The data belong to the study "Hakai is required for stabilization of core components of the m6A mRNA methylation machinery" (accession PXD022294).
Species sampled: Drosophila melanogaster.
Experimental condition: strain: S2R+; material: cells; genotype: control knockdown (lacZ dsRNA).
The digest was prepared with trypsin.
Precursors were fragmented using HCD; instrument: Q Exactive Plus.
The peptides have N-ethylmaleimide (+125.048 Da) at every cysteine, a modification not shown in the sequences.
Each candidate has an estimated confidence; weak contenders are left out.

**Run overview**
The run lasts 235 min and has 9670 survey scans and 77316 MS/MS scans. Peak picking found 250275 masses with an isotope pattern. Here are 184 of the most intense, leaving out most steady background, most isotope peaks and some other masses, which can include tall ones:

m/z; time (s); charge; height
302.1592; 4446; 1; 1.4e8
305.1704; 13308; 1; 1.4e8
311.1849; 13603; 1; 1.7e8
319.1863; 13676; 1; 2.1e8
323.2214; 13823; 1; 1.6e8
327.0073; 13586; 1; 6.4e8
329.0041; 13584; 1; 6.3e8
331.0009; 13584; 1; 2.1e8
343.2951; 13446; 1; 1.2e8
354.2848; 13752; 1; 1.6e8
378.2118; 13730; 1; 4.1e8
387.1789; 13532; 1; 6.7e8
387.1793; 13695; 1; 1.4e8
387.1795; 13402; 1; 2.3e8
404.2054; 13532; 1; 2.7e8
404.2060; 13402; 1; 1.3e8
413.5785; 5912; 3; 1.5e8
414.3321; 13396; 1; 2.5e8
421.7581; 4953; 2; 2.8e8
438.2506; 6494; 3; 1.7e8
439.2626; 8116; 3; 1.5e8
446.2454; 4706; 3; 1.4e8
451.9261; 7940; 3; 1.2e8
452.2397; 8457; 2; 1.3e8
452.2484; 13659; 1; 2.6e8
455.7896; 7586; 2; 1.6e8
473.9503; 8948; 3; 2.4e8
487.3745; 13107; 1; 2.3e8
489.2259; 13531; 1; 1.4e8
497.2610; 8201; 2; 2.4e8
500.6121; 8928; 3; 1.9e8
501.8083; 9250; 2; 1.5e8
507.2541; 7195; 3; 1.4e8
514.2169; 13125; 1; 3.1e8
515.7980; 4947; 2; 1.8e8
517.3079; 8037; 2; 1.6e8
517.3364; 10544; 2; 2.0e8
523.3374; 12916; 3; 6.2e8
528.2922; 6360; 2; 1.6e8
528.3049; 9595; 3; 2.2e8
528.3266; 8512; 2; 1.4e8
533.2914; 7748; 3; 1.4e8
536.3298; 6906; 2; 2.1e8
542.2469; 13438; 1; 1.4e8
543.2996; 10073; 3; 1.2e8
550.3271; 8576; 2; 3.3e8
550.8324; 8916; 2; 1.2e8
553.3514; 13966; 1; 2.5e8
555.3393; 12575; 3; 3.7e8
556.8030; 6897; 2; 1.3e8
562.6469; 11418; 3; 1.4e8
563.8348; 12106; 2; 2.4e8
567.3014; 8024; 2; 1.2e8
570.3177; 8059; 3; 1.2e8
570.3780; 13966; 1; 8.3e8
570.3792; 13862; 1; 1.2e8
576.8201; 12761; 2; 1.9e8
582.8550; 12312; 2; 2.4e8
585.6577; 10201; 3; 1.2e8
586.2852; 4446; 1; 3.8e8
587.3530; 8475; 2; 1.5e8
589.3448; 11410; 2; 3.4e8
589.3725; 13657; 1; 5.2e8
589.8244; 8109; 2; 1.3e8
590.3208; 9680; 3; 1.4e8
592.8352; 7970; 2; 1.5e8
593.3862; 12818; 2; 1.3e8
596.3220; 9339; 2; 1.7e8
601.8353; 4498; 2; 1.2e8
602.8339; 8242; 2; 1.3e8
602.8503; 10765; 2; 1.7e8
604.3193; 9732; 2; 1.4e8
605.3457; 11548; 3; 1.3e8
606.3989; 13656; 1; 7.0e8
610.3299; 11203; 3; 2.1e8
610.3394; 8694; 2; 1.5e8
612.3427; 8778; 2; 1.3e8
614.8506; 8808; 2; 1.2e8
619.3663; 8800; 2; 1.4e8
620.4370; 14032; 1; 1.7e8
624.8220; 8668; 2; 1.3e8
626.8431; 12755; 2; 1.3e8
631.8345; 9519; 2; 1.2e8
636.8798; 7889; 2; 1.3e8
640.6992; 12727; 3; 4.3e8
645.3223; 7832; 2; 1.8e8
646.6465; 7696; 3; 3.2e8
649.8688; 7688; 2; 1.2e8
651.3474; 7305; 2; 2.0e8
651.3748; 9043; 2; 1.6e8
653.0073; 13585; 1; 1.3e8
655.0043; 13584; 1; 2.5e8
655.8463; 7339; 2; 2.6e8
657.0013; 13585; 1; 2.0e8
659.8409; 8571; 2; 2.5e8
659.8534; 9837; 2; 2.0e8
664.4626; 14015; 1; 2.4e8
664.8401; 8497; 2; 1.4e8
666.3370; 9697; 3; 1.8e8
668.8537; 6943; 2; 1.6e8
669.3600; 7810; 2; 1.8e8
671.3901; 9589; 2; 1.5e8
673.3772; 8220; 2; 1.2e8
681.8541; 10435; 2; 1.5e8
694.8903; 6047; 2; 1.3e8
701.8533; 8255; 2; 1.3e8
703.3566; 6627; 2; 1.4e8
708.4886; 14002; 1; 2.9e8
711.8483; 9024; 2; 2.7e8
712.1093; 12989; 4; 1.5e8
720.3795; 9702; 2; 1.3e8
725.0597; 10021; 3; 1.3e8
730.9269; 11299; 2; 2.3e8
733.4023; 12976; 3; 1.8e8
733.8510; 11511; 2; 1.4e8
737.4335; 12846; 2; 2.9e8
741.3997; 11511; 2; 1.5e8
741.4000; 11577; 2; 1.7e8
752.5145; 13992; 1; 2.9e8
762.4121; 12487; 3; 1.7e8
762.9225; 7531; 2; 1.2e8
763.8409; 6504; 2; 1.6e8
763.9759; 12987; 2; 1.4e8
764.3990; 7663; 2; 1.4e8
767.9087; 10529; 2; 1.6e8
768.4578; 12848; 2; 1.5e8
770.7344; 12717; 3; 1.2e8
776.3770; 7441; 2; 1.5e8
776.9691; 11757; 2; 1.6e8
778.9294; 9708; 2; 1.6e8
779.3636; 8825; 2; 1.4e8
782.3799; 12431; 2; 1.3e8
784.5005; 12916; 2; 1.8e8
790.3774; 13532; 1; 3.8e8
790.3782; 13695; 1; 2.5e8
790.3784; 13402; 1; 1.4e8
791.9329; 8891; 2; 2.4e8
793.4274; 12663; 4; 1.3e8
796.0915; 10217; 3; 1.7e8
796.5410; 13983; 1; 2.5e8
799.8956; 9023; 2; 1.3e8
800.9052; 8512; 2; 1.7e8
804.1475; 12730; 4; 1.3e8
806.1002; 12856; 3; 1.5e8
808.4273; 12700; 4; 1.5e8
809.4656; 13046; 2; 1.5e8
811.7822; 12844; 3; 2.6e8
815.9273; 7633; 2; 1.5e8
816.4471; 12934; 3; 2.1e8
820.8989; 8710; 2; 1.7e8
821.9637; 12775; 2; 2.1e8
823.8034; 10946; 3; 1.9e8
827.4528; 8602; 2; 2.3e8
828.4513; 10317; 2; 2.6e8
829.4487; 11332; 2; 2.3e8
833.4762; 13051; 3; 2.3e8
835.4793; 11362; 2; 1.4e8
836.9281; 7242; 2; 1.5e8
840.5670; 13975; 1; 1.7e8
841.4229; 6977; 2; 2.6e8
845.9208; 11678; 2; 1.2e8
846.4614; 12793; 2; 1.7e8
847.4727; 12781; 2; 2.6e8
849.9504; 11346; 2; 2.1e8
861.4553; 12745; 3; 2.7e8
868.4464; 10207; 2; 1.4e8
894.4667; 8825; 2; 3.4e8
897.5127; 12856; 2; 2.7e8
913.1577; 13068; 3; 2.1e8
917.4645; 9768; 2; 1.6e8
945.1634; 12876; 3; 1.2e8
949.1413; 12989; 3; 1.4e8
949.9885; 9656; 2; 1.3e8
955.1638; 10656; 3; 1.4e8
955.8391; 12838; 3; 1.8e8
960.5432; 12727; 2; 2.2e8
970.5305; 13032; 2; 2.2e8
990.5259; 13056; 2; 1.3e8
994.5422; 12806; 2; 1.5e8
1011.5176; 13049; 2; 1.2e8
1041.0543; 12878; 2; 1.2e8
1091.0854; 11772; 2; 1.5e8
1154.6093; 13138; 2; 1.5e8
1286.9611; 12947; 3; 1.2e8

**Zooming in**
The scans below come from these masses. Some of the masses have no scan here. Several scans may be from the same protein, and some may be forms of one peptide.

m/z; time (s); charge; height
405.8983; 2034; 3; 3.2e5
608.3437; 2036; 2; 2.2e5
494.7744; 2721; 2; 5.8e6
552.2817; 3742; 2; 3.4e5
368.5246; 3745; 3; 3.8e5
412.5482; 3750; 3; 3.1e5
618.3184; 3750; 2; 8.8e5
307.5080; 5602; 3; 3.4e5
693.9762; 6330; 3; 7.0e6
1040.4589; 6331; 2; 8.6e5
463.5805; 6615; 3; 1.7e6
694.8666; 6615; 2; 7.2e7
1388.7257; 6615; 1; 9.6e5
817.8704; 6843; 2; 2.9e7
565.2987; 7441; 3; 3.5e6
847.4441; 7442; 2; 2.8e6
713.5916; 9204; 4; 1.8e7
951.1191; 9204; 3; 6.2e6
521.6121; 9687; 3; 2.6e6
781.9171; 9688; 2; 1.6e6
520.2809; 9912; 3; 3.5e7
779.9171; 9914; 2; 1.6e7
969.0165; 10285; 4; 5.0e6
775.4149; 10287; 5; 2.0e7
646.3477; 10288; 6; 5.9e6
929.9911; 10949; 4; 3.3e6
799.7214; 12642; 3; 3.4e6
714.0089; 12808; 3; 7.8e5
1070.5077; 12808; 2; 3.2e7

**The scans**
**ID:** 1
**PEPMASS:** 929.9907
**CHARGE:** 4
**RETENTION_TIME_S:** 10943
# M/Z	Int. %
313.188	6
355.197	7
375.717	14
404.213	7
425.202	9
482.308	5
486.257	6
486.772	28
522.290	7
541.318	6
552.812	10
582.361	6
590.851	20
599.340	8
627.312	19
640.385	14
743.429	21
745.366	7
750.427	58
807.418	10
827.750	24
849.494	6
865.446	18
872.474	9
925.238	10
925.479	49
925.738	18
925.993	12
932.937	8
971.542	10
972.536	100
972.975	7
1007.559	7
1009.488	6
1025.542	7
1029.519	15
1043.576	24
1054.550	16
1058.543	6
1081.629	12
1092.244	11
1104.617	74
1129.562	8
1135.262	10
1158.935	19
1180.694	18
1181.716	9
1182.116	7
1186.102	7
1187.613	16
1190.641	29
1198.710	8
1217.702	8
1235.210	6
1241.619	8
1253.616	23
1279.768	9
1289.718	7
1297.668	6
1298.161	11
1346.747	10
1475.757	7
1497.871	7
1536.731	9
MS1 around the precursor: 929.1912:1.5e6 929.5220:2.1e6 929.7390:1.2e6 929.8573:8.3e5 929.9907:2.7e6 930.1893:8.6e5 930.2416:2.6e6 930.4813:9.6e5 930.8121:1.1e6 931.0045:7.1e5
Possible sequences:
1) QLAELSGVQVEDLHRESIDHIEIPSAVPGNPPLR at M+1 (medium)
2) QLAELSGVQ(deam)VEDLHRESIDHIEIPSAVPGNPPLR (very low)
3) Q(deam)LAELSGVQVEDLHRESIDHIEIPSAVPGNPPLR (very low)
From: Isoleucine--tRNA ligase, cytoplasmic (IleRS, Q8MSW0)
Peak identities (best match):
- b3, 313.188
- int(PSAV), 355.197
- y7(2+), 375.717
- b4-17, 425.202
- y4, 482.308
- y11(2+), 552.812
- y7, 750.427
- y8, 849.494
- precursor-18(4+), 925.238
- precursor-17(4+), 925.479
- y10, 1007.559
- y28(3+), 1025.542
- y29(3+), 1054.550
- y30(3+), 1092.244
- y11, 1104.617
- y31(3+), 1135.262
- y32(3+), 1158.935
- y12, 1217.702
- b22-17(2+), 1241.619
- b23-18(2+), 1297.668
- b23-17(2+), 1298.161
- y13, 1346.747

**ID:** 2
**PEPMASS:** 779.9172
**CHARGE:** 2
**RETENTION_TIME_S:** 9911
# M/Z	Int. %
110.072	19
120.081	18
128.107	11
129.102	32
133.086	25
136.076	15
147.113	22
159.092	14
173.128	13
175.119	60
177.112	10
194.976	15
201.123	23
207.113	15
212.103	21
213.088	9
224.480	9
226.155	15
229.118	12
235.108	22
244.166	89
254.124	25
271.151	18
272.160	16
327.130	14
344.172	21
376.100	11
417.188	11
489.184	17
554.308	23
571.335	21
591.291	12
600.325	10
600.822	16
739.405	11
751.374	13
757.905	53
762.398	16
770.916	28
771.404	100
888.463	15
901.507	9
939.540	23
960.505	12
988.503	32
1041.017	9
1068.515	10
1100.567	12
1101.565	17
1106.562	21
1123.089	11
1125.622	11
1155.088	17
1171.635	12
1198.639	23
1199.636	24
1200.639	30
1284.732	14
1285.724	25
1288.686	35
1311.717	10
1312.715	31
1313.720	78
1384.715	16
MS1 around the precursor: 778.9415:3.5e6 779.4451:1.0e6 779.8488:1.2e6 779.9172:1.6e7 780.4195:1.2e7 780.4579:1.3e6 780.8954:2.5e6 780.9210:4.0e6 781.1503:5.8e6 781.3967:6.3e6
Possible sequences:
1) NRYWGTPIPIWR (high)
From: Isoleucine--tRNA ligase, cytoplasmic (IleRS, Q8MSW0)
Peak identities:
- imm(Y), 136.076
- imm(W), 159.092
- y1, 175.119
- b2-17, 254.124
- b2, 271.151
- y2-17, 344.172
- b3-17, 417.188
- y4-17, 554.308
- y4, 571.335
- precursor-18(2+), 770.916
- precursor-17(2+), 771.404
- y8, 939.540
- a8, 960.505
- b8, 988.503
- y9, 1125.622
- b10, 1198.639
- b10 isotope, 1199.636
- b10 2nd isotope, 1200.639
- y10, 1288.686
- b11, 1384.715

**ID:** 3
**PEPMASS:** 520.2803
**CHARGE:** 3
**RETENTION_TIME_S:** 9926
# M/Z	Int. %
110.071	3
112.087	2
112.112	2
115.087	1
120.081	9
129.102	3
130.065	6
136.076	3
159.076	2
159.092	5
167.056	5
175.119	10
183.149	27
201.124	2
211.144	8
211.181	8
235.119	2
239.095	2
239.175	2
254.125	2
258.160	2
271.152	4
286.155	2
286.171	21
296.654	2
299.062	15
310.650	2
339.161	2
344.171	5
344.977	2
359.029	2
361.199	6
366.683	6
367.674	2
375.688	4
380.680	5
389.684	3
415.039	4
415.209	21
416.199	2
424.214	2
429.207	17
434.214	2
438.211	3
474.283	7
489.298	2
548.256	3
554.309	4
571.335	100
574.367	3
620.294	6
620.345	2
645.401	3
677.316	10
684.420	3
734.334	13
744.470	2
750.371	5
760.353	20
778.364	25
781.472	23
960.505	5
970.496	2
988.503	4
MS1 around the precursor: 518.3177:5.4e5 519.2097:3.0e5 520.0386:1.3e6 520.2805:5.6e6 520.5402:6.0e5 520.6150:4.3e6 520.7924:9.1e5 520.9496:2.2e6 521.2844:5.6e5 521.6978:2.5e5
The same neutral mass as scan 2, in a different charge state and at about the same time. Shared peaks include that scan's b2, b8, y1 and y4.
Possible sequences:
1) NRYWGTPIPIWR (high)
From: Isoleucine--tRNA ligase, cytoplasmic (IleRS, Q8MSW0)
Peak identities:
- imm(R-17), 112.087
- imm(Y), 136.076
- int(GT), 159.076
- imm(W), 159.092
- y1, 175.119
- int(PI-28), 183.149
- int(PI), 211.144
- b2-17, 254.125
- b2, 271.152
- y4(2+), 286.171
- b4(2+), 310.650
- b5(2+), 339.161
- y2-17, 344.171
- y2, 361.199
- b6-18(2+), 380.680
- b6(2+), 389.684
- b7-18(2+), 429.207
- b3, 434.214
- b7(2+), 438.211
- y3, 474.283
- y4-17, 554.309
- y4, 571.335
- b4, 620.294
- b5, 677.316
- y5, 684.420
- a6, 750.371
- b6-18, 760.353
- b6, 778.364
- y6, 781.472
- a8, 960.505
- b8-18, 970.496
- b8, 988.503

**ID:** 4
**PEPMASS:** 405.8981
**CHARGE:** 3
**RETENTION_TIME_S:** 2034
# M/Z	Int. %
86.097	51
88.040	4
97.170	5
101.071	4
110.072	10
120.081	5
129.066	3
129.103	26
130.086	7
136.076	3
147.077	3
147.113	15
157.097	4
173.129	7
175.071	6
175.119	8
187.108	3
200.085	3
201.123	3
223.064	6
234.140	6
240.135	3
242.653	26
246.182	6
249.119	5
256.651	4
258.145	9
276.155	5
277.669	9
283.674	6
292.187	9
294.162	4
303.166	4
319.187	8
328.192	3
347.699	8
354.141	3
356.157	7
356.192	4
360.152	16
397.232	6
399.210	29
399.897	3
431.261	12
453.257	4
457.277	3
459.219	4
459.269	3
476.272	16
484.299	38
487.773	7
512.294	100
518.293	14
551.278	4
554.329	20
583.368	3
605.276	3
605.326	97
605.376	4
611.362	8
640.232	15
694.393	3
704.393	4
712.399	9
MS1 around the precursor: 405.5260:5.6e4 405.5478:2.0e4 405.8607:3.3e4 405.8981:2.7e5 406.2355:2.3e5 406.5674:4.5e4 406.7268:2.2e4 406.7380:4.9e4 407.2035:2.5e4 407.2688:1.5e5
Possible sequences:
1) ARGNLVSSGQVK (high)
From: Isoleucine--tRNA ligase, cytoplasmic (IleRS, Q8MSW0)
Peak identities:
- imm(L/I), 86.097
- imm(Q), 101.071
- y1-18, 129.103
- y1-17, 130.086
- int(SS-28), 147.077
- y1, 147.113
- int(SS), 175.071
- int(VS), 187.108
- y2, 246.182
- b5(2+), 256.651
- y6-18(2+), 294.162
- y6(2+), 303.166
- int(SSGQ), 360.152
- b4, 399.210
- precursor-18(3+), 399.897
- y4, 431.261
- a5, 484.299
- b5, 512.294
- y5, 518.293
- a6, 583.368
- y6, 605.326
- b6, 611.362
- y7, 704.393
Probable co-eluting peptide: VGTPVNPK (2+, m/z 406.24): b2 157.097, b3 258.145, y4 457.277, y5 554.329, y7 712.399

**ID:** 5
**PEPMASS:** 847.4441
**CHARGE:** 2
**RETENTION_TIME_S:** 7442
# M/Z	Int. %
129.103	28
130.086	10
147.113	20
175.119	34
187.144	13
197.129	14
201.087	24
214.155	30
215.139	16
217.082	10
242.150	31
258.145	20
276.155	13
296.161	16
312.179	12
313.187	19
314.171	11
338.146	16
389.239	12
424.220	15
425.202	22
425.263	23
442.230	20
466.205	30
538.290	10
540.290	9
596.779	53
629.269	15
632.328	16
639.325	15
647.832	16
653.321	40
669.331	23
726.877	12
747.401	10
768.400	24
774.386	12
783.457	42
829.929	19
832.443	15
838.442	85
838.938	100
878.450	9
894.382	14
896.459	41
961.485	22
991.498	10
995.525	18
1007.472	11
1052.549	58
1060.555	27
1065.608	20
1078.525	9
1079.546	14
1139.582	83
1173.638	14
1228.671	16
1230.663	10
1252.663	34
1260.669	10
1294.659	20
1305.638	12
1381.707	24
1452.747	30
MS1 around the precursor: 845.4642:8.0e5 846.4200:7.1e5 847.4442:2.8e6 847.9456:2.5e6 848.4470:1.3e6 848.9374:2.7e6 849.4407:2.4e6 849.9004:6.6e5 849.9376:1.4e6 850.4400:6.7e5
Possible sequences:
1) QLAELSGVQVEDLHR (high)
From: Isoleucine--tRNA ligase, cytoplasmic (IleRS, Q8MSW0)
Peak identities:
- y1, 175.119
- int(AE), 201.087
- a2, 214.155
- b2, 242.150
- int(LSG), 258.145
- b3-17, 296.161
- y2, 312.179
- b3, 313.187
- int(LAE), 314.171
- b4-18, 424.220
- b4-17, 425.202
- y3, 425.263
- b4, 442.230
- b5-17, 538.290
- y4, 540.290
- y5, 669.331
- y13(2+), 726.877
- y6, 768.400
- precursor-18(2+), 838.442
- precursor-17(2+), 838.938
- y7-18, 878.450
- y7, 896.459
- y8, 995.525
- y9, 1052.549
- y10, 1139.582
- y11, 1252.663
- y12, 1381.707
- y13, 1452.747

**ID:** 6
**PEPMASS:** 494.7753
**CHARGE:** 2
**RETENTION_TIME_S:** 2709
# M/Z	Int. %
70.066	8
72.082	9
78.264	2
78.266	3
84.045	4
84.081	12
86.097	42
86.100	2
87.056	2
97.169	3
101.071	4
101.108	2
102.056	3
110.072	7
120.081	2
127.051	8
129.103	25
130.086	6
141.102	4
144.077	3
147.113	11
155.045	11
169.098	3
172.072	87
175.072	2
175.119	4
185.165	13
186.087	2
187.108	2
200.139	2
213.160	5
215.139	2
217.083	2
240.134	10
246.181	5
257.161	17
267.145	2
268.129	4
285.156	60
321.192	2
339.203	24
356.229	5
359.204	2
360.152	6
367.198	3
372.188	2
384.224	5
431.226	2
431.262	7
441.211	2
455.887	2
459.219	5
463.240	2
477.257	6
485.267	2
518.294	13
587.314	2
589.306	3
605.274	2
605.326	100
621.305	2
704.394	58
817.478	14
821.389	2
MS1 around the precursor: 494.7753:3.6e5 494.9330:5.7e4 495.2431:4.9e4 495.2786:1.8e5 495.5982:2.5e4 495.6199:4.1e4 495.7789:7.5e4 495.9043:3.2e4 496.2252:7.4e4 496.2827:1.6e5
Relative to scan 4, this peptide measures about 227.14 Da lighter. The peaks in common include scan 4's y1, y2, y4, y5, y6 and y7. Moved by the same mass: that scan's b4 to 172.072 (b2 here), b5 to 285.156 (b3 here), b6 to 384.224 (b4 here).
Possible sequences:
1) GNLVSSGQVK (high)
From: Isoleucine--tRNA ligase, cytoplasmic (IleRS, Q8MSW0)
Peak identities:
- imm(V), 72.082
- imm(Q-17), 84.045
- imm(K-17), 84.081
- imm(L/I), 86.097
- imm(N), 87.056
- imm(Q), 101.071
- imm(K), 101.108
- y1-18, 129.103
- y1-17, 130.086
- a2, 144.077
- y1, 147.113
- b2-17, 155.045
- int(VS-18), 169.098
- b2, 172.072
- int(SS), 175.072
- int(LV-28), 185.165
- int(GQ), 186.087
- int(VS), 187.108
- int(LV), 213.160
- y2, 246.181
- a3, 257.161
- b3-18, 267.145
- b3-17, 268.129
- b3, 285.156
- y3-18, 356.229
- int(SSGQ), 360.152
- b4-17, 367.198
- int(SGQV), 372.188
- b4, 384.224
- y4, 431.262
- y5, 518.294
- y6-18, 587.314
- y6, 605.326
- y7, 704.394
- y8, 817.478

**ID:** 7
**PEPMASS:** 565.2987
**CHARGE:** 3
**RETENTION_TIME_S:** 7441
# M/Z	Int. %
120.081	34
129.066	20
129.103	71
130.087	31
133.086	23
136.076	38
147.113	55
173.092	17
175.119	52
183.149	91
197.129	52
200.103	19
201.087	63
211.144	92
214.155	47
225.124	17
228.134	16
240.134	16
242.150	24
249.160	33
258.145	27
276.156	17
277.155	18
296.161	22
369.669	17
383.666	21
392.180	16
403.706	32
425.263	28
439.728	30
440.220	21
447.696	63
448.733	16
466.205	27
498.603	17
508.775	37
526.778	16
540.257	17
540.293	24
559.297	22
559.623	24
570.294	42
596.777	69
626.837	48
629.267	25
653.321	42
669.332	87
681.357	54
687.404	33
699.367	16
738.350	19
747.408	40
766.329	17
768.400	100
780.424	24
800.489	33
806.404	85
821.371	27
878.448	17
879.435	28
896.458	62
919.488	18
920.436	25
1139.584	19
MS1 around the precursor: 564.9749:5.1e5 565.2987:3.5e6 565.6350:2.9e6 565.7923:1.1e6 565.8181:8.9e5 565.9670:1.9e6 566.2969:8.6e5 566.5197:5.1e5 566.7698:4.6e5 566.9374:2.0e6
Same neutral mass as scan 5, at another charge and at about the same time. Shared peaks include that scan's b2, y1, y3, y4, y5, y6, y7 and y10.
Possible sequences:
1) QLAELSGVQVEDLHR (high)
From: Isoleucine--tRNA ligase, cytoplasmic (IleRS, Q8MSW0)
Peak identities:
- y1, 175.119
- a2, 214.155
- b2-17, 225.124
- int(LSG-18), 240.134
- b2, 242.150
- int(LSG), 258.145
- b3-17, 296.161
- y3, 425.263
- y7-18(2+), 439.728
- y7-17(2+), 440.220
- y7(2+), 448.733
- y9(2+), 526.778
- y4, 540.293
- precursor-18(3+), 559.297
- precursor-17(3+), 559.623
- y10(2+), 570.294
- y11(2+), 626.837
- y5, 669.332
- b7-18, 681.357
- b7, 699.367
- y6, 768.400
- b8-18, 780.424
- y7-18, 878.448
- y7-17, 879.435
- y7, 896.458
- y10, 1139.584

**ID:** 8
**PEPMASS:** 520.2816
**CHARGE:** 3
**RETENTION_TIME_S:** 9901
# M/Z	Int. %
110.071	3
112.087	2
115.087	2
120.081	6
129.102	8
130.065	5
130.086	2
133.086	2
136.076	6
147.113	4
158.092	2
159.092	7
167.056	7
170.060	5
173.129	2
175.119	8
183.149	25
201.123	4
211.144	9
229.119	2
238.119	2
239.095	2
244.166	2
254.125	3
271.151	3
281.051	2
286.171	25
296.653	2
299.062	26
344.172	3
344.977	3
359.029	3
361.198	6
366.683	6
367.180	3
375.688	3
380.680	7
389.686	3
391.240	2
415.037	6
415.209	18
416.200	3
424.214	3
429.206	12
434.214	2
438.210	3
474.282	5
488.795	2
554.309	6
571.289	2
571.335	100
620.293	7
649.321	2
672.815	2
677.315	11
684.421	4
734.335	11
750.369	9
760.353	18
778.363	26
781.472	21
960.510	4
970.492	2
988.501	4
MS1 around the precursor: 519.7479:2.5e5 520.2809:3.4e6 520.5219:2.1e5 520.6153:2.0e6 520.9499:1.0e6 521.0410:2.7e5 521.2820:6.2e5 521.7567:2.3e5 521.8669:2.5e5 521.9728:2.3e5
The same neutral mass as scan 2, in a different charge state and at about the same time. Shared peaks include that scan's b2, b8, y1 and y4.
Possible sequences:
1) NRYWGTPIPIWR (high)
From: Isoleucine--tRNA ligase, cytoplasmic (IleRS, Q8MSW0)
Peak identities:
- imm(R-17), 112.087
- imm(Y), 136.076
- y1-17, 158.092
- imm(W), 159.092
- y1, 175.119
- int(PI-28), 183.149
- int(PI), 211.144
- b2-17, 254.125
- b2, 271.151
- y4(2+), 286.171
- y2-17, 344.172
- y2, 361.198
- b6-18(2+), 380.680
- b6(2+), 389.686
- y6(2+), 391.240
- b3-18, 416.200
- b7-18(2+), 429.206
- b3, 434.214
- b7(2+), 438.210
- y3, 474.282
- y4-17, 554.309
- y4, 571.335
- b4, 620.293
- a5, 649.321
- b5, 677.315
- y5, 684.421
- a6, 750.369
- b6-18, 760.353
- b6, 778.363
- y6, 781.472
- a8, 960.510
- b8-18, 970.492
- b8, 988.501

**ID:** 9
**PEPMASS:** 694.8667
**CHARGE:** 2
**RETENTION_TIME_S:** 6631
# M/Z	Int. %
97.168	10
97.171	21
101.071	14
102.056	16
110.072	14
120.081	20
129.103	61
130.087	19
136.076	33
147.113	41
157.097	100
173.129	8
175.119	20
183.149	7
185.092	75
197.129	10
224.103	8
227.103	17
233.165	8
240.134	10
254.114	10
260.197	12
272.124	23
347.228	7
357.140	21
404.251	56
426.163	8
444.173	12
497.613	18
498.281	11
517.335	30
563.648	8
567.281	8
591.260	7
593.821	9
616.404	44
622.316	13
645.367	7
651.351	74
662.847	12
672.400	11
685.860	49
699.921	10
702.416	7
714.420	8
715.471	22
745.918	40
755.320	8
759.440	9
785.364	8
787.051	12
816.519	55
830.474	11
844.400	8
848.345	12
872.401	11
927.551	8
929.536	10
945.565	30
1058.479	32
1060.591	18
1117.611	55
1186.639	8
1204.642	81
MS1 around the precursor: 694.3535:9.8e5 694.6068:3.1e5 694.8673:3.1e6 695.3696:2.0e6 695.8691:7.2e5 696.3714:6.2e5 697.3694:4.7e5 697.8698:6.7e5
Possible sequences:
1) SPSGDETVVIGSIK (high)
From: Isoleucine--tRNA ligase, cytoplasmic (IleRS, Q8MSW0)
Peak identities:
- imm(E), 102.056
- y1-18, 129.103
- y1-17, 130.087
- y1, 147.113
- a2, 157.097
- b2, 185.092
- b3-18, 254.114
- y2, 260.197
- b3, 272.124
- y3, 347.228
- int(PSGD), 357.140
- y4, 404.251
- b5-18, 426.163
- b5, 444.173
- y5, 517.335
- y12-18(2+), 593.821
- y6, 616.404
- y13(2+), 651.351
- precursor-18(2+), 685.860
- y7, 715.471
- b8-18, 755.320
- y8, 816.519
- a9, 844.400
- b9, 872.401
- y9-18, 927.551
- y9, 945.565
- y10, 1060.591
- y11, 1117.611
- y12-18, 1186.639
- y12, 1204.642

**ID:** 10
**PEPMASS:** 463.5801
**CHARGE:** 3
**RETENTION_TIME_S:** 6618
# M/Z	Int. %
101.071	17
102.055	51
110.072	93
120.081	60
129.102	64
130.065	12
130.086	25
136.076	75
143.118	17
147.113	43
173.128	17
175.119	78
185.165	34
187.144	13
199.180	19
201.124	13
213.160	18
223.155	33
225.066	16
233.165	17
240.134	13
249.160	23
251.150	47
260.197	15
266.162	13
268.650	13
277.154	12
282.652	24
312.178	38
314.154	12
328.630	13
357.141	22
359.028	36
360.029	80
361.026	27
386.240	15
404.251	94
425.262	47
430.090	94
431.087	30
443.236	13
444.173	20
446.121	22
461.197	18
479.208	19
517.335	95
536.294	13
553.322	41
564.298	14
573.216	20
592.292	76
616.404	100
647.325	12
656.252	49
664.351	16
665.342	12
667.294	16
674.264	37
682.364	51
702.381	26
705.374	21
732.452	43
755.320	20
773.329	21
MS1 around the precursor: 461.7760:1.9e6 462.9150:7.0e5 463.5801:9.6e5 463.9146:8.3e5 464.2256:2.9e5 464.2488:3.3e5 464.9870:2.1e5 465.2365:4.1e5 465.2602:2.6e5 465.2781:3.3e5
Same neutral mass as scan 9, in a different charge state and at about the same time. Recurring here: scan 9's b5, y1, y2, y4, y5 and y6.
Possible sequences:
1) SPSGDETVVIGSIK (high)
From: Isoleucine--tRNA ligase, cytoplasmic (IleRS, Q8MSW0)
Peak identities:
- imm(E), 102.055
- y1-18, 129.102
- y1-17, 130.086
- y1, 147.113
- y2, 260.197
- int(PSGD), 357.141
- y4-18, 386.240
- y4, 404.251
- b5, 444.173
- y5, 517.335
- b6, 573.216
- y6, 616.404
- b7-18, 656.252
- b7, 674.264
- b8-18, 755.320
- b8, 773.329

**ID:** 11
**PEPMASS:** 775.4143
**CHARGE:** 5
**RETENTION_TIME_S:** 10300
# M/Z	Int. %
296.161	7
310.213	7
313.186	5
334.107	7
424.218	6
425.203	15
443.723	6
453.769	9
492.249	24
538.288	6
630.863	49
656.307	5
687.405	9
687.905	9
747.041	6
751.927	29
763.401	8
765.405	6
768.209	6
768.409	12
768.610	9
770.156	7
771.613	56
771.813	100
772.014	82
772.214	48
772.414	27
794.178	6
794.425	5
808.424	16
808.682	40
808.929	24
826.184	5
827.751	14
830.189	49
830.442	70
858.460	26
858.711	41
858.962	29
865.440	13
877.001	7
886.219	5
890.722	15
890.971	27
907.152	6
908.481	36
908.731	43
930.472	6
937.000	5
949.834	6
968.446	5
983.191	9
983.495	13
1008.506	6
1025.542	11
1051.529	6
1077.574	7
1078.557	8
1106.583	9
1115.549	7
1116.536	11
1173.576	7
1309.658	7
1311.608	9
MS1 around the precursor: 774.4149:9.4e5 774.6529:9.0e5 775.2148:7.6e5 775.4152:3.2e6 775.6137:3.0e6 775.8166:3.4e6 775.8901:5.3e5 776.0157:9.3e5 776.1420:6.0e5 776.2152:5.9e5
Possible sequences:
1) QLAELSGVQVEDLHRESIDHIEIPSAVPGNPPLRR at M+1 (fairly high)
From: Isoleucine--tRNA ligase, cytoplasmic (IleRS, Q8MSW0)
Peak identities:
- b3-17, 296.161
- b3, 313.186
- b4-18, 424.218
- b4-17, 425.203
- y8(2+), 453.769
- b5-17, 538.288
- y12(2+), 630.863
- y13(2+), 687.405
- y13(2+) isotope, 687.905
- y14(2+), 751.927
- precursor-18(5+), 771.613
- precursor-17(5+), 771.813
- precursor-17(5+) isotope, 772.014
- precursor-17(5+) 2nd isotope, 772.214
- precursor-17(5+) 3rd isotope, 772.414
- y16(2+), 877.001
- b9-18, 908.481
- y25(3+), 949.834
- b19-18(2+), 1051.529
- y29(3+), 1077.574
- y30(3+), 1106.583

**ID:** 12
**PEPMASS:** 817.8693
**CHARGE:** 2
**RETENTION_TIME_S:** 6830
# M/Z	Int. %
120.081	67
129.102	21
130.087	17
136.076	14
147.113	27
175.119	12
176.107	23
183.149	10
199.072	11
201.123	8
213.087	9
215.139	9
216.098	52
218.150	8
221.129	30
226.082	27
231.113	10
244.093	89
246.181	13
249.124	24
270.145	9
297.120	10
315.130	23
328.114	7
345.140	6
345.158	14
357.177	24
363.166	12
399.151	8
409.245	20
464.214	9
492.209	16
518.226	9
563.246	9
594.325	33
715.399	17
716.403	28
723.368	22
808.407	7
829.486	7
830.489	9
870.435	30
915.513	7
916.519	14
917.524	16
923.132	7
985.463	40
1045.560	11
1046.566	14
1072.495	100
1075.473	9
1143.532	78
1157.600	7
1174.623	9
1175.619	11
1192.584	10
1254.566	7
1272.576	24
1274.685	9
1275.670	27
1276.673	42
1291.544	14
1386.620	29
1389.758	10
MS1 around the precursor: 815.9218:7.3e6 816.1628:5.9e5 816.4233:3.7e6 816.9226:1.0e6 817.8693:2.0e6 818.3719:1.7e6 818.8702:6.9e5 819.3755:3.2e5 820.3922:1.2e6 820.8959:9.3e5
Possible sequences:
1) FTNEASDFEGQYVK (high)
From: Isoleucine--tRNA ligase, cytoplasmic (IleRS, Q8MSW0)
Peak identities:
- imm(F), 120.081
- y1-18, 129.102
- y1-17, 130.087
- imm(Y), 136.076
- y1, 147.113
- int(TN), 216.098
- a2, 221.129
- int(NE-18), 226.082
- b2-18, 231.113
- int(NE), 244.093
- y2, 246.181
- b2, 249.124
- int(NEA-18), 297.120
- int(NEA), 315.130
- int(TNE), 345.140
- b3-18, 345.158
- b3, 363.166
- y3, 409.245
- a4, 464.214
- b4, 492.209
- b5, 563.246
- y5, 594.325
- y6, 723.368
- y7, 870.435
- y8, 985.463
- y9, 1072.495
- y10, 1143.532
- y11-18, 1254.566
- y11, 1272.576
- y12, 1386.620

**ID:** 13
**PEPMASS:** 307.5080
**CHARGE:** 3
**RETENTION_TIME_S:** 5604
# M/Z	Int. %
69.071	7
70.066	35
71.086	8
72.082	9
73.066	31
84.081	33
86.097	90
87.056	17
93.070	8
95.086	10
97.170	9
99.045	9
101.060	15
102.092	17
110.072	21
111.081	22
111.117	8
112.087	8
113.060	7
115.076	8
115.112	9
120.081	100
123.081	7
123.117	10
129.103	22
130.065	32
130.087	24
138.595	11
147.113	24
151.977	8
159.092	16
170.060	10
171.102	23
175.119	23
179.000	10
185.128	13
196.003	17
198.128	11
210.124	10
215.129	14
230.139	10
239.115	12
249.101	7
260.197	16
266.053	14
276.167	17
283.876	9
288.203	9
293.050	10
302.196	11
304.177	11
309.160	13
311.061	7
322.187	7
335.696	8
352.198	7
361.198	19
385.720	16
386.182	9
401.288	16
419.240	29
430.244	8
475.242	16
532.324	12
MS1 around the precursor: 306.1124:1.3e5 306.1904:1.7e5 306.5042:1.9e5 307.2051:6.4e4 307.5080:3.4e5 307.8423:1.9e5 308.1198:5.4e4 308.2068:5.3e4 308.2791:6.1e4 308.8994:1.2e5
Possible sequences:
1) RFGNWLK (fairly high)
From: Isoleucine--tRNA ligase, cytoplasmic (IleRS, Q8MSW0)
Peak identities:
- imm(K-17), 84.081
- imm(L/I), 86.097
- imm(N), 87.056
- imm(R-17), 112.087
- imm(F), 120.081
- y1-18, 129.103
- y1-17, 130.087
- y1, 147.113
- imm(W), 159.092
- y3-17(2+), 215.129
- y2, 260.197
- b2, 304.177
- b3, 361.198
- b4, 475.242

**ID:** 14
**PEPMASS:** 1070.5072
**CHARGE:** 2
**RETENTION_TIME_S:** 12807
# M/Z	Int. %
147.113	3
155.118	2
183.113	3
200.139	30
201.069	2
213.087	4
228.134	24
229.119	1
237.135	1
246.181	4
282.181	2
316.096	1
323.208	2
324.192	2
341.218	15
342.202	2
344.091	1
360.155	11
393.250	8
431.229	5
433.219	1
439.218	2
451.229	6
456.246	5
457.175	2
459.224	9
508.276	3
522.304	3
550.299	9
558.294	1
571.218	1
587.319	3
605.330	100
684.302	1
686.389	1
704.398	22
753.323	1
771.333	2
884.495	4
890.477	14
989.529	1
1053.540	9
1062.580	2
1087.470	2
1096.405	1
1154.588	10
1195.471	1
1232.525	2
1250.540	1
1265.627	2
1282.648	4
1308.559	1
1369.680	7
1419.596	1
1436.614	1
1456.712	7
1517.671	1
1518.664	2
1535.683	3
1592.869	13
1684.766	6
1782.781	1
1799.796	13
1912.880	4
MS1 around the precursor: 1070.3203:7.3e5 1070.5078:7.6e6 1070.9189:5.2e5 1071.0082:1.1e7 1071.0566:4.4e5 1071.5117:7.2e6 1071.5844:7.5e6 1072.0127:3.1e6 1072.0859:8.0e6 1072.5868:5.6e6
Possible sequences:
1) NLLDCSSQTYWVPDFVK (high)
From: Isoleucine--tRNA ligase, cytoplasmic (IleRS, Q8MSW0)
Peak identities:
- y1, 147.113
- a2, 200.139
- int(PD), 213.087
- b2, 228.134
- int(LD), 229.119
- y2, 246.181
- int(CS), 316.096
- b3-18, 323.208
- b3-17, 324.192
- b3, 341.218
- int(LLD), 342.202
- int(DC), 344.091
- int(PDF), 360.155
- y3, 393.250
- b4-17, 439.218
- b4, 456.246
- int(LDC), 457.175
- int(VPDF), 459.224
- y4, 508.276
- y5-18, 587.319
- y5, 605.330
- b5, 684.302
- y6-18, 686.389
- y6, 704.398
- b6-18, 753.323
- b6, 771.333
- y7, 890.477
- y8, 1053.540
- b9, 1087.470
- y9, 1154.588
- b10-18, 1232.525
- b10, 1250.540
- y10-17, 1265.627
- y10, 1282.648
- y11, 1369.680
- b11-17, 1419.596
- b11, 1436.614
- y12, 1456.712
- b12-18, 1517.671
- b12-17, 1518.664
- b12, 1535.683
- y13, 1684.766
- y14-17, 1782.781
- y14, 1799.796
- y15, 1912.880

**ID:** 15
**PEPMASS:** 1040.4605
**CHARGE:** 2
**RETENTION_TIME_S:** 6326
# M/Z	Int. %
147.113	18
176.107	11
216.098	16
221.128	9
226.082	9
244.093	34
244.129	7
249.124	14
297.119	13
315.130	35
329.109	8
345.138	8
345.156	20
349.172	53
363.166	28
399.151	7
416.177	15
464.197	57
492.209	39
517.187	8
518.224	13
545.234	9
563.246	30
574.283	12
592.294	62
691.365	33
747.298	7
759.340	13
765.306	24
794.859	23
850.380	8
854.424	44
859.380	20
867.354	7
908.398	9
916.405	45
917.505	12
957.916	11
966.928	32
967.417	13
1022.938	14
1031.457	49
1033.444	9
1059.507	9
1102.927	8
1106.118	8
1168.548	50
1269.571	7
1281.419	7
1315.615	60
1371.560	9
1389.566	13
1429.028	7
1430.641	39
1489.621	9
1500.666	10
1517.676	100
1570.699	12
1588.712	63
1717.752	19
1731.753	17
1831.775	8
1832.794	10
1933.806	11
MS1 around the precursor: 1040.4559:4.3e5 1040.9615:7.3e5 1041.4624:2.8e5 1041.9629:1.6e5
Relative to scan 12, this peptide measures about 445.18 Da heavier. Recurring here: scan 12's b2, b3, b4, b5 and y1. Moved by the same mass: scan 12's y2 to 691.365 (y6 here), y3 to 854.424 (y7 here), y6 to 1168.548 (y10 here), y7 to 1315.615 (y11 here), y8 to 1430.641 (y12 here).
Possible sequences:
1) FTNEASDFEGQYVKDSDK (high)
From: Isoleucine--tRNA ligase, cytoplasmic (IleRS, Q8MSW0)
Peak identities:
- y1, 147.113
- int(TN), 216.098
- a2, 221.128
- int(NE-18), 226.082
- int(NE), 244.093
- y2-18, 244.129
- b2, 249.124
- int(NEA-18), 297.119
- int(NEA), 315.130
- int(TNE), 345.138
- b3-18, 345.156
- y3, 349.172
- b3, 363.166
- int(TNEA), 416.177
- y4, 464.197
- b4, 492.209
- b5-18, 545.234
- b5, 563.246
- y5-18, 574.283
- y5, 592.294
- y6, 691.365
- b7-18, 747.298
- y13(2+), 759.340
- b7, 765.306
- y14(2+), 794.859
- y15-18(2+), 850.380
- y7, 854.424
- y15(2+), 859.380
- y16(2+), 916.405
- y17-18(2+), 957.916
- y17(2+), 966.928
- b17(2+), 967.417
- precursor-18(2+), 1031.457
- y10, 1168.548
- y11, 1315.615
- b12-18, 1371.560
- b12, 1389.566
- y12, 1430.641
- y13, 1517.676
- y14-18, 1570.699
- y14, 1588.712
- y15, 1717.752
- b15, 1731.753
- b17, 1933.806

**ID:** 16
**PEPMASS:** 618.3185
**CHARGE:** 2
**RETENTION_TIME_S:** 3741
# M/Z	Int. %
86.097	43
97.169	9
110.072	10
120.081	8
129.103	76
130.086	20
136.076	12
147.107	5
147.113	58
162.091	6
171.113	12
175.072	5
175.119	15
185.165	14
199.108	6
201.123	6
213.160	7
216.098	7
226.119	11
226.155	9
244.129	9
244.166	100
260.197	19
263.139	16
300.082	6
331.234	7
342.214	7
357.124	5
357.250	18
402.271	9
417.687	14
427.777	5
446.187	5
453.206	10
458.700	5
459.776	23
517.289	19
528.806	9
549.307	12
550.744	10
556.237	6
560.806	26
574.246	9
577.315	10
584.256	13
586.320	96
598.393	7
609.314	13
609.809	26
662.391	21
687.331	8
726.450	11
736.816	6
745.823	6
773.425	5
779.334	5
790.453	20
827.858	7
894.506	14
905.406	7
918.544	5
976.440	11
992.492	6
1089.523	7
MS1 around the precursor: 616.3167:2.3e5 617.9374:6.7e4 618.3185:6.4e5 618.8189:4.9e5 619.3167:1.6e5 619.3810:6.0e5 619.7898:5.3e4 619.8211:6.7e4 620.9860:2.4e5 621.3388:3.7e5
Possible sequences:
1) DSDKQIM(ox)AALK (high)
From: Isoleucine--tRNA ligase, cytoplasmic (IleRS, Q8MSW0)
Peak identities:
- imm(L/I), 86.097
- y1-18, 129.103
- y1-17, 130.086
- y1, 147.113
- a2, 175.072
- int(DK), 244.129
- y2, 260.197
- b3-18, 300.082
- y3, 331.234
- y4, 402.271
- b7(2+), 417.687
- y8-64(2+), 427.777
- b4, 446.187
- b8(2+), 453.206
- y8(2+), 459.776
- y9(2+), 517.289
- y10-64(2+), 528.806
- y5, 549.307
- b5-18, 556.237
- y10(2+), 560.806
- b5, 574.246
- precursor-64(2+), 586.320
- y6-64, 598.393
- precursor-18(2+), 609.314
- precursor-17(2+), 609.809
- y6, 662.391
- b6, 687.331
- y7-64, 726.450
- y7-17, 773.425
- y7, 790.453
- b8, 905.406
- y8, 918.544
- b9, 976.440
- b10, 1089.523

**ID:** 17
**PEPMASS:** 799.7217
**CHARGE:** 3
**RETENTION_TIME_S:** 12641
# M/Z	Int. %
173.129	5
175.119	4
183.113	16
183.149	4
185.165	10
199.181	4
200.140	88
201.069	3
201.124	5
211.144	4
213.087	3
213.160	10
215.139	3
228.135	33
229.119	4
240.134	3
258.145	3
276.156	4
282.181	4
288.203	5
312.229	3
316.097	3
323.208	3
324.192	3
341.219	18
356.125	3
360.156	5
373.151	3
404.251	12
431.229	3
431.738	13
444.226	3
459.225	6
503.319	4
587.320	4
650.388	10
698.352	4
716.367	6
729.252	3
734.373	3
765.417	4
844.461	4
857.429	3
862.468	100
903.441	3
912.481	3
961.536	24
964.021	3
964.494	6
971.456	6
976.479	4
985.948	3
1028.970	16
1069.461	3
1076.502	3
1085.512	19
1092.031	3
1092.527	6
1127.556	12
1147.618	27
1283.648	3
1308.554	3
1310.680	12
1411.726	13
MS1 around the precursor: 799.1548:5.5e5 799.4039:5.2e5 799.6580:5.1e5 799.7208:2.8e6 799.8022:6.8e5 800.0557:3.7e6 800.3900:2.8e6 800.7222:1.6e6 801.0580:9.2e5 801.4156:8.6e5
Relative to scan 14, the neutral mass is about 257.14 Da heavier. Recurring here: that scan's b2 and b3. Shifted by that mass: scan 14's y1 to 404.251 (y3 here), y2 to 503.319 (y4 here), y3 to 650.388 (y5 here), y4 to 765.417 (y6 here), y5 to 862.468 (y7 here).
Possible sequences:
1) NLLDCSSQTYWVPDFVKEK (high)
From: Isoleucine--tRNA ligase, cytoplasmic (IleRS, Q8MSW0)
Peak identities:
- a2, 200.140
- int(LD-28), 201.124
- int(PD), 213.087
- b2, 228.135
- int(LD), 229.119
- y2-18, 258.145
- y2, 276.156
- int(CS), 316.097
- b3-18, 323.208
- b3-17, 324.192
- b3, 341.219
- int(PDF), 360.156
- y3, 404.251
- y7(2+), 431.738
- int(VPDF), 459.225
- y4, 503.319
- int(PDFVK), 587.320
- y5, 650.388
- int(PDFVKE), 716.367
- y6, 765.417
- y7-18, 844.461
- y14(2+), 857.429
- y7, 862.468
- y8, 961.536
- y15(2+), 971.456
- y16(2+), 1028.970
- b9-18, 1069.461
- y17-18(2+), 1076.502
- y17(2+), 1085.512
- y9, 1147.618
- y10, 1310.680
- y11, 1411.726

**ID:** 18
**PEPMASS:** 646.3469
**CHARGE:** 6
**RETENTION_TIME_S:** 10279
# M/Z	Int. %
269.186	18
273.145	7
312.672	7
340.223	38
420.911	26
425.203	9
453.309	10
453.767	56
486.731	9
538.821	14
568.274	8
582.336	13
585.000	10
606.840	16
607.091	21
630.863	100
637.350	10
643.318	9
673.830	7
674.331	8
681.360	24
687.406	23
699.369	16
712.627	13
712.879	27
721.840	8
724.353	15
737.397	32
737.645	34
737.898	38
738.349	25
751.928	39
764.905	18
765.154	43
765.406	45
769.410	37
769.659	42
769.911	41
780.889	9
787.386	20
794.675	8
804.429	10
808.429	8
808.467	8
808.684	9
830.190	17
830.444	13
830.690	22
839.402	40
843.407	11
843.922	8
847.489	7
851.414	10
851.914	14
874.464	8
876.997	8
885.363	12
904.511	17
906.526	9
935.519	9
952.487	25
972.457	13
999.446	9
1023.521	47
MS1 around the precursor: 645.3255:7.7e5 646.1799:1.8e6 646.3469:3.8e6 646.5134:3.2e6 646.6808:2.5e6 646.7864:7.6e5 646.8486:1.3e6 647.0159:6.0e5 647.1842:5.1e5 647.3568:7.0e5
Possible sequences:
1) QLAELSGVQVEDLHRESIDHIEIPSAVPGNPPLRR at M+1 (fairly high)
From: Isoleucine--tRNA ligase, cytoplasmic (IleRS, Q8MSW0)
Peak identities:
- y12(3+), 420.911
- b4-17, 425.203
- y8(2+), 453.767
- y10(2+), 538.821
- y11(2+), 582.336
- y16(3+), 585.000
- y12(2+), 630.863
- b7-18, 681.360
- y13(2+), 687.406
- b7, 699.369
- y14(2+), 751.928
- y15(2+), 808.467
- y16(2+), 876.997
- y8, 906.526

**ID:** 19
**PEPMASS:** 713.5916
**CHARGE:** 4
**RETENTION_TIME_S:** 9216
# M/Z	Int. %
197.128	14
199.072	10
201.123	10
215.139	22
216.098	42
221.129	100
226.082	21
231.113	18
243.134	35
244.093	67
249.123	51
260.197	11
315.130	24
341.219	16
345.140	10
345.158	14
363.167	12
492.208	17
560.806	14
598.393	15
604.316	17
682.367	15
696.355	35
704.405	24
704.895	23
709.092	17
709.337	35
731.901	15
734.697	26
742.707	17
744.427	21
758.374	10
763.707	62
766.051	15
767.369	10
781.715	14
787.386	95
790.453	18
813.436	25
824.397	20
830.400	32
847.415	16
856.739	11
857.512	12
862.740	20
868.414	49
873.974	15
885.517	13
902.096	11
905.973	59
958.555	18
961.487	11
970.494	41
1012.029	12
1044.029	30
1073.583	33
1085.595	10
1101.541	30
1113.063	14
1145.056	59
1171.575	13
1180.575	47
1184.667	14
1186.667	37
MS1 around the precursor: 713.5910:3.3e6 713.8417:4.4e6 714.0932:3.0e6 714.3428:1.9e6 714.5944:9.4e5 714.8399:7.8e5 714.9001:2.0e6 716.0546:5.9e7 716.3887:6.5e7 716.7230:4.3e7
Relative to scan 16, the neutral mass is about 1615.71 Da heavier. Recurring here: that scan's y2, y7 and y10(2+).
Possible sequences:
1) FTNEASDFEGQYVKDSDKQIM(ox)AALK (high)
From: Isoleucine--tRNA ligase, cytoplasmic (IleRS, Q8MSW0)
Peak identities:
- int(TN), 216.098
- a2, 221.129
- int(NE-18), 226.082
- b2-18, 231.113
- int(NE), 244.093
- b2, 249.123
- y2, 260.197
- int(NEA), 315.130
- int(TNE), 345.140
- b3-18, 345.158
- b3, 363.167
- b4, 492.208
- y10(2+), 560.806
- y6-64, 598.393
- y16(3+), 604.316
- y12(2+), 682.367
- y18(3+), 696.355
- precursor-18(4+), 709.092
- precursor-17(4+), 709.337
- y13(2+), 731.901
- y19(3+), 734.697
- y20(3+), 763.707
- y21(3+), 787.386
- y7, 790.453
- y14(2+), 813.436
- y22(3+), 830.400
- y23(3+), 868.414
- y16-64(2+), 873.974
- y24(3+), 902.096
- y16(2+), 905.973
- y17-18(2+), 961.487
- y17(2+), 970.494
- y18-64(2+), 1012.029
- y18(2+), 1044.029
- y19(2+), 1101.541
- y20-64(2+), 1113.063
- y20(2+), 1145.056
- y21-18(2+), 1171.575
- y21(2+), 1180.575

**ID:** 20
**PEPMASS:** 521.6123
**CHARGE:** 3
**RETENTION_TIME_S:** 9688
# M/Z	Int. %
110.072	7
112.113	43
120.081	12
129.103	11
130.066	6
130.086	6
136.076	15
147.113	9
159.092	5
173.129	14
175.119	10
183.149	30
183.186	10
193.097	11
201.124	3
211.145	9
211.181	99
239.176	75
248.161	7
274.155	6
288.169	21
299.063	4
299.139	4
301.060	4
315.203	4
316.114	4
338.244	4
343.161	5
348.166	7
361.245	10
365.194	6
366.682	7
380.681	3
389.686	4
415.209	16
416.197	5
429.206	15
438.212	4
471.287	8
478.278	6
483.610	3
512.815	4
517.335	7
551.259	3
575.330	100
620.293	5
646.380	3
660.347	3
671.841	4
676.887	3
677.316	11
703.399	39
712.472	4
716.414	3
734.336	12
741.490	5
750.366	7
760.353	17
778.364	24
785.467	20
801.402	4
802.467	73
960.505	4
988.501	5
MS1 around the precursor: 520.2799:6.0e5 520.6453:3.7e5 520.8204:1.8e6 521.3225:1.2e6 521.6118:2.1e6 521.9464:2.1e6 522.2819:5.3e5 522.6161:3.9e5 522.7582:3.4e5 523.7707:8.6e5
Against scan 8, this peptide measures about 3.99 Da heavier. Shared peaks include scan 8's b4, b5, b6, b6(2+), b7(2+), b8 and y1. Shifted by that mass, divided by the ion's charge: that scan's y2 to 365.194, y3 to 478.278, y4 to 575.330, y4(2+) to 288.169, y6 to 785.467.
Possible sequences:
1) NRYWGTPIPIW(kyn)R (fairly high)
From: Isoleucine--tRNA ligase, cytoplasmic (IleRS, Q8MSW0)
Peak identities:
- imm(Y), 136.076
- imm(W), 159.092
- y1, 175.119
- y4(2+), 288.169
- y2-17, 348.166
- y2, 365.194
- b6-18(2+), 380.681
- b6(2+), 389.686
- b7-18(2+), 429.206
- b7(2+), 438.212
- y3, 478.278
- y4, 575.330
- b4, 620.293
- b5, 677.316
- a6, 750.366
- b6-18, 760.353
- b6, 778.364
- y6, 785.467
- a8, 960.505
- b8, 988.501

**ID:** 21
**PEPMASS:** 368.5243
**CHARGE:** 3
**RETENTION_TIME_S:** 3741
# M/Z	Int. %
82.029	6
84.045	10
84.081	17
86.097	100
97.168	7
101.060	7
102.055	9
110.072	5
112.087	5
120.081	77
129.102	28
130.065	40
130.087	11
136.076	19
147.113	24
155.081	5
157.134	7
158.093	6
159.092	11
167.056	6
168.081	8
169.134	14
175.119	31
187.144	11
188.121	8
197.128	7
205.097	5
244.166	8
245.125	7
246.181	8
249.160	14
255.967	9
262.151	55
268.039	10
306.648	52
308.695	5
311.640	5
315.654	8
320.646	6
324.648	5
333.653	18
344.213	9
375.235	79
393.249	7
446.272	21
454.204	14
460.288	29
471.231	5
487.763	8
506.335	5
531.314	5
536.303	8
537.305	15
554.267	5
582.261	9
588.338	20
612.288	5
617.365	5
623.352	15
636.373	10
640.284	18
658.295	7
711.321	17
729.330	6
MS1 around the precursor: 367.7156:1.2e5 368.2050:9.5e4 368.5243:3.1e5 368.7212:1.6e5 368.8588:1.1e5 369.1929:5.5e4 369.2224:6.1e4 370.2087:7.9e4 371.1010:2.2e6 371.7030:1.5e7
Possible sequences:
1) EARDWAISR (high)
From: Isoleucine--tRNA ligase, cytoplasmic (IleRS, Q8MSW0)
Peak identities:
- imm(E-18), 84.045
- imm(L/I), 86.097
- a1, 102.055
- imm(R-17), 112.087
- y1-17, 158.093
- imm(W), 159.092
- y1, 175.119
- y3(2+), 188.121
- y2-17, 245.125
- y2, 262.151
- b5-18(2+), 320.646
- y3, 375.235
- y4, 446.272
- b4-18, 454.204
- y8(2+), 487.763
- b5-18, 640.284
- b5, 658.295
- b6-18, 711.321
- b6, 729.330

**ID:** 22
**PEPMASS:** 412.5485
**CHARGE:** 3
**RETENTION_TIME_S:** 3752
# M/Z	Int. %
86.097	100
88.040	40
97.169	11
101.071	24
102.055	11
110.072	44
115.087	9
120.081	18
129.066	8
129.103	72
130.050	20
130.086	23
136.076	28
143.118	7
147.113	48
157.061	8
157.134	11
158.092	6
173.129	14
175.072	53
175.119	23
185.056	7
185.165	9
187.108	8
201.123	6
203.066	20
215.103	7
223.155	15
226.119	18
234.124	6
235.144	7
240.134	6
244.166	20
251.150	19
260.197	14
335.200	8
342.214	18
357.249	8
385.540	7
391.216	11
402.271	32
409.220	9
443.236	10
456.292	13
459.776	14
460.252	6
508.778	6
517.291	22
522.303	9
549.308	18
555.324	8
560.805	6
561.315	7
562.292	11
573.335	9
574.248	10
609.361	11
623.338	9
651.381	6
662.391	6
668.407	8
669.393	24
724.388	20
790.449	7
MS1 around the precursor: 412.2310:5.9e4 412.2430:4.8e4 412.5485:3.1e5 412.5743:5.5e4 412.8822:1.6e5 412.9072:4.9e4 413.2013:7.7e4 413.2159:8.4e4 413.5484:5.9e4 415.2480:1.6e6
The same neutral mass as scan 16, at another charge and at about the same time. Recurring here: that scan's y2, y4, y5, y6, y7, y8(2+), y9(2+) and y10(2+).
Possible sequences:
1) DSDKQIM(ox)AALK (high)
From: Isoleucine--tRNA ligase, cytoplasmic (IleRS, Q8MSW0)
Peak identities:
- imm(L/I), 86.097
- a1, 88.040
- imm(Q), 101.071
- y1-18, 129.103
- y1-17, 130.086
- y1, 147.113
- a2, 175.072
- b2-18, 185.056
- b2, 203.066
- y2, 260.197
- precursor-64(3+), 391.216
- y4, 402.271
- y8(2+), 459.776
- y9-17(2+), 508.778
- y9(2+), 517.291
- y5, 549.308
- y10(2+), 560.805
- b5, 574.248
- y6, 662.391
- y7, 790.449

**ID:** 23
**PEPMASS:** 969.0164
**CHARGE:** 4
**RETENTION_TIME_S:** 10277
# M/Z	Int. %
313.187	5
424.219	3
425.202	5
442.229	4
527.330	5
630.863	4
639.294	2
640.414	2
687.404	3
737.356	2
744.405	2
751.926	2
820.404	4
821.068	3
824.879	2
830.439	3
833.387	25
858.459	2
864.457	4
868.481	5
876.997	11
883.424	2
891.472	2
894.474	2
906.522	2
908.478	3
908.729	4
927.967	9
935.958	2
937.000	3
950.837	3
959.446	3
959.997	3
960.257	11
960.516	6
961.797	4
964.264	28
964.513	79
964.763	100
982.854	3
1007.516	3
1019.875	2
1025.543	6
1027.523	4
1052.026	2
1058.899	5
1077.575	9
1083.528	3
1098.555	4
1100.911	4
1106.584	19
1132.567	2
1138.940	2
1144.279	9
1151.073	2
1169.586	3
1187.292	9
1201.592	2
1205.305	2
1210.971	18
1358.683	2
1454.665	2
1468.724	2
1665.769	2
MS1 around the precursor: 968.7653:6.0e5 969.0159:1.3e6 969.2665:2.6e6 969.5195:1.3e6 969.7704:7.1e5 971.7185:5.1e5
Possible sequences:
1) QLAELSGVQVEDLHRESIDHIEIPSAVPGNPPLRR at M+1 (fairly high)
From: Isoleucine--tRNA ligase, cytoplasmic (IleRS, Q8MSW0)
Peak identities:
- b3, 313.187
- b4-18, 424.219
- b4-17, 425.202
- b4, 442.229
- y12(2+), 630.863
- y13(2+), 687.404
- y14(2+), 751.926
- y23(3+), 868.481
- y16(2+), 876.997
- y8, 906.522
- b9-18, 908.478
- precursor-18(4+), 964.264
- precursor-17(4+), 964.513
- precursor-17(4+) isotope, 964.763
- y26(3+), 982.854
- b19-17(2+), 1052.026
- y29(3+), 1077.575
- y30(3+), 1106.584
- y31(3+), 1144.279
- y32(3+), 1187.292
- y33(3+), 1210.971

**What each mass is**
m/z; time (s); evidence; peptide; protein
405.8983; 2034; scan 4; ARGNLVSSGQVK; IleRS
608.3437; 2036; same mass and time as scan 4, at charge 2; ARGNLVSSGQVK; IleRS
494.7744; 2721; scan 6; GNLVSSGQVK; IleRS
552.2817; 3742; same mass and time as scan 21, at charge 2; EARDWAISR; IleRS
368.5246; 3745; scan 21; EARDWAISR; IleRS
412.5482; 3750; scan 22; DSDKQIM(ox)AALK; IleRS
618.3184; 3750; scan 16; DSDKQIM(ox)AALK; IleRS
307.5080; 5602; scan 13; RFGNWLK; IleRS
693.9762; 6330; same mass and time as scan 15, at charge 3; FTNEASDFEGQYVKDSDK; IleRS
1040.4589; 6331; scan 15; FTNEASDFEGQYVKDSDK; IleRS
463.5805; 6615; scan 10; SPSGDETVVIGSIK; IleRS
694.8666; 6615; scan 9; SPSGDETVVIGSIK; IleRS
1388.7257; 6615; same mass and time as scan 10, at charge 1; SPSGDETVVIGSIK; IleRS
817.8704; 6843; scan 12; FTNEASDFEGQYVK; IleRS
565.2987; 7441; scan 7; QLAELSGVQVEDLHR; IleRS
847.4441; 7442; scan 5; QLAELSGVQVEDLHR; IleRS
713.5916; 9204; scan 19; FTNEASDFEGQYVKDSDKQIM(ox)AALK; IleRS
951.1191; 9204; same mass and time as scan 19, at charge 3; FTNEASDFEGQYVKDSDKQIM(ox)AALK; IleRS
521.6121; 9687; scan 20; NRYWGTPIPIW(kyn)R; IleRS
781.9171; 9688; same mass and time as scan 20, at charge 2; NRYWGTPIPIW(kyn)R; IleRS
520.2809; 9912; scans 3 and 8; NRYWGTPIPIWR; IleRS
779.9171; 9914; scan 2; NRYWGTPIPIWR; IleRS
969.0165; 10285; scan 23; QLAELSGVQVEDLHRESIDHIEIPSAVPGNPPLRR at M+1; IleRS
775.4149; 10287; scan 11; QLAELSGVQVEDLHRESIDHIEIPSAVPGNPPLRR at M+1; IleRS
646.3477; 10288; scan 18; QLAELSGVQVEDLHRESIDHIEIPSAVPGNPPLRR at M+1; IleRS
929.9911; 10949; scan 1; QLAELSGVQVEDLHRESIDHIEIPSAVPGNPPLR at M+1 (uncertain); IleRS
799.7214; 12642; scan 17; NLLDCSSQTYWVPDFVKEK; IleRS
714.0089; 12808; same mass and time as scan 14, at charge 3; NLLDCSSQTYWVPDFVK; IleRS
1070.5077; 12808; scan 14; NLLDCSSQTYWVPDFVK; IleRS

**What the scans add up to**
- Scans 1, 2, 3, 4, 5, 6, 7, 8, 9, 10, 11, 12, 13, 14, 15, 16, 17, 18, 19, 20, 21, 22 and 23: 15 peptides of Isoleucine--tRNA ligase, cytoplasmic (IleRS, Q8MSW0). These scans cover residues 367-403 and 434-529 of its 1229 residues.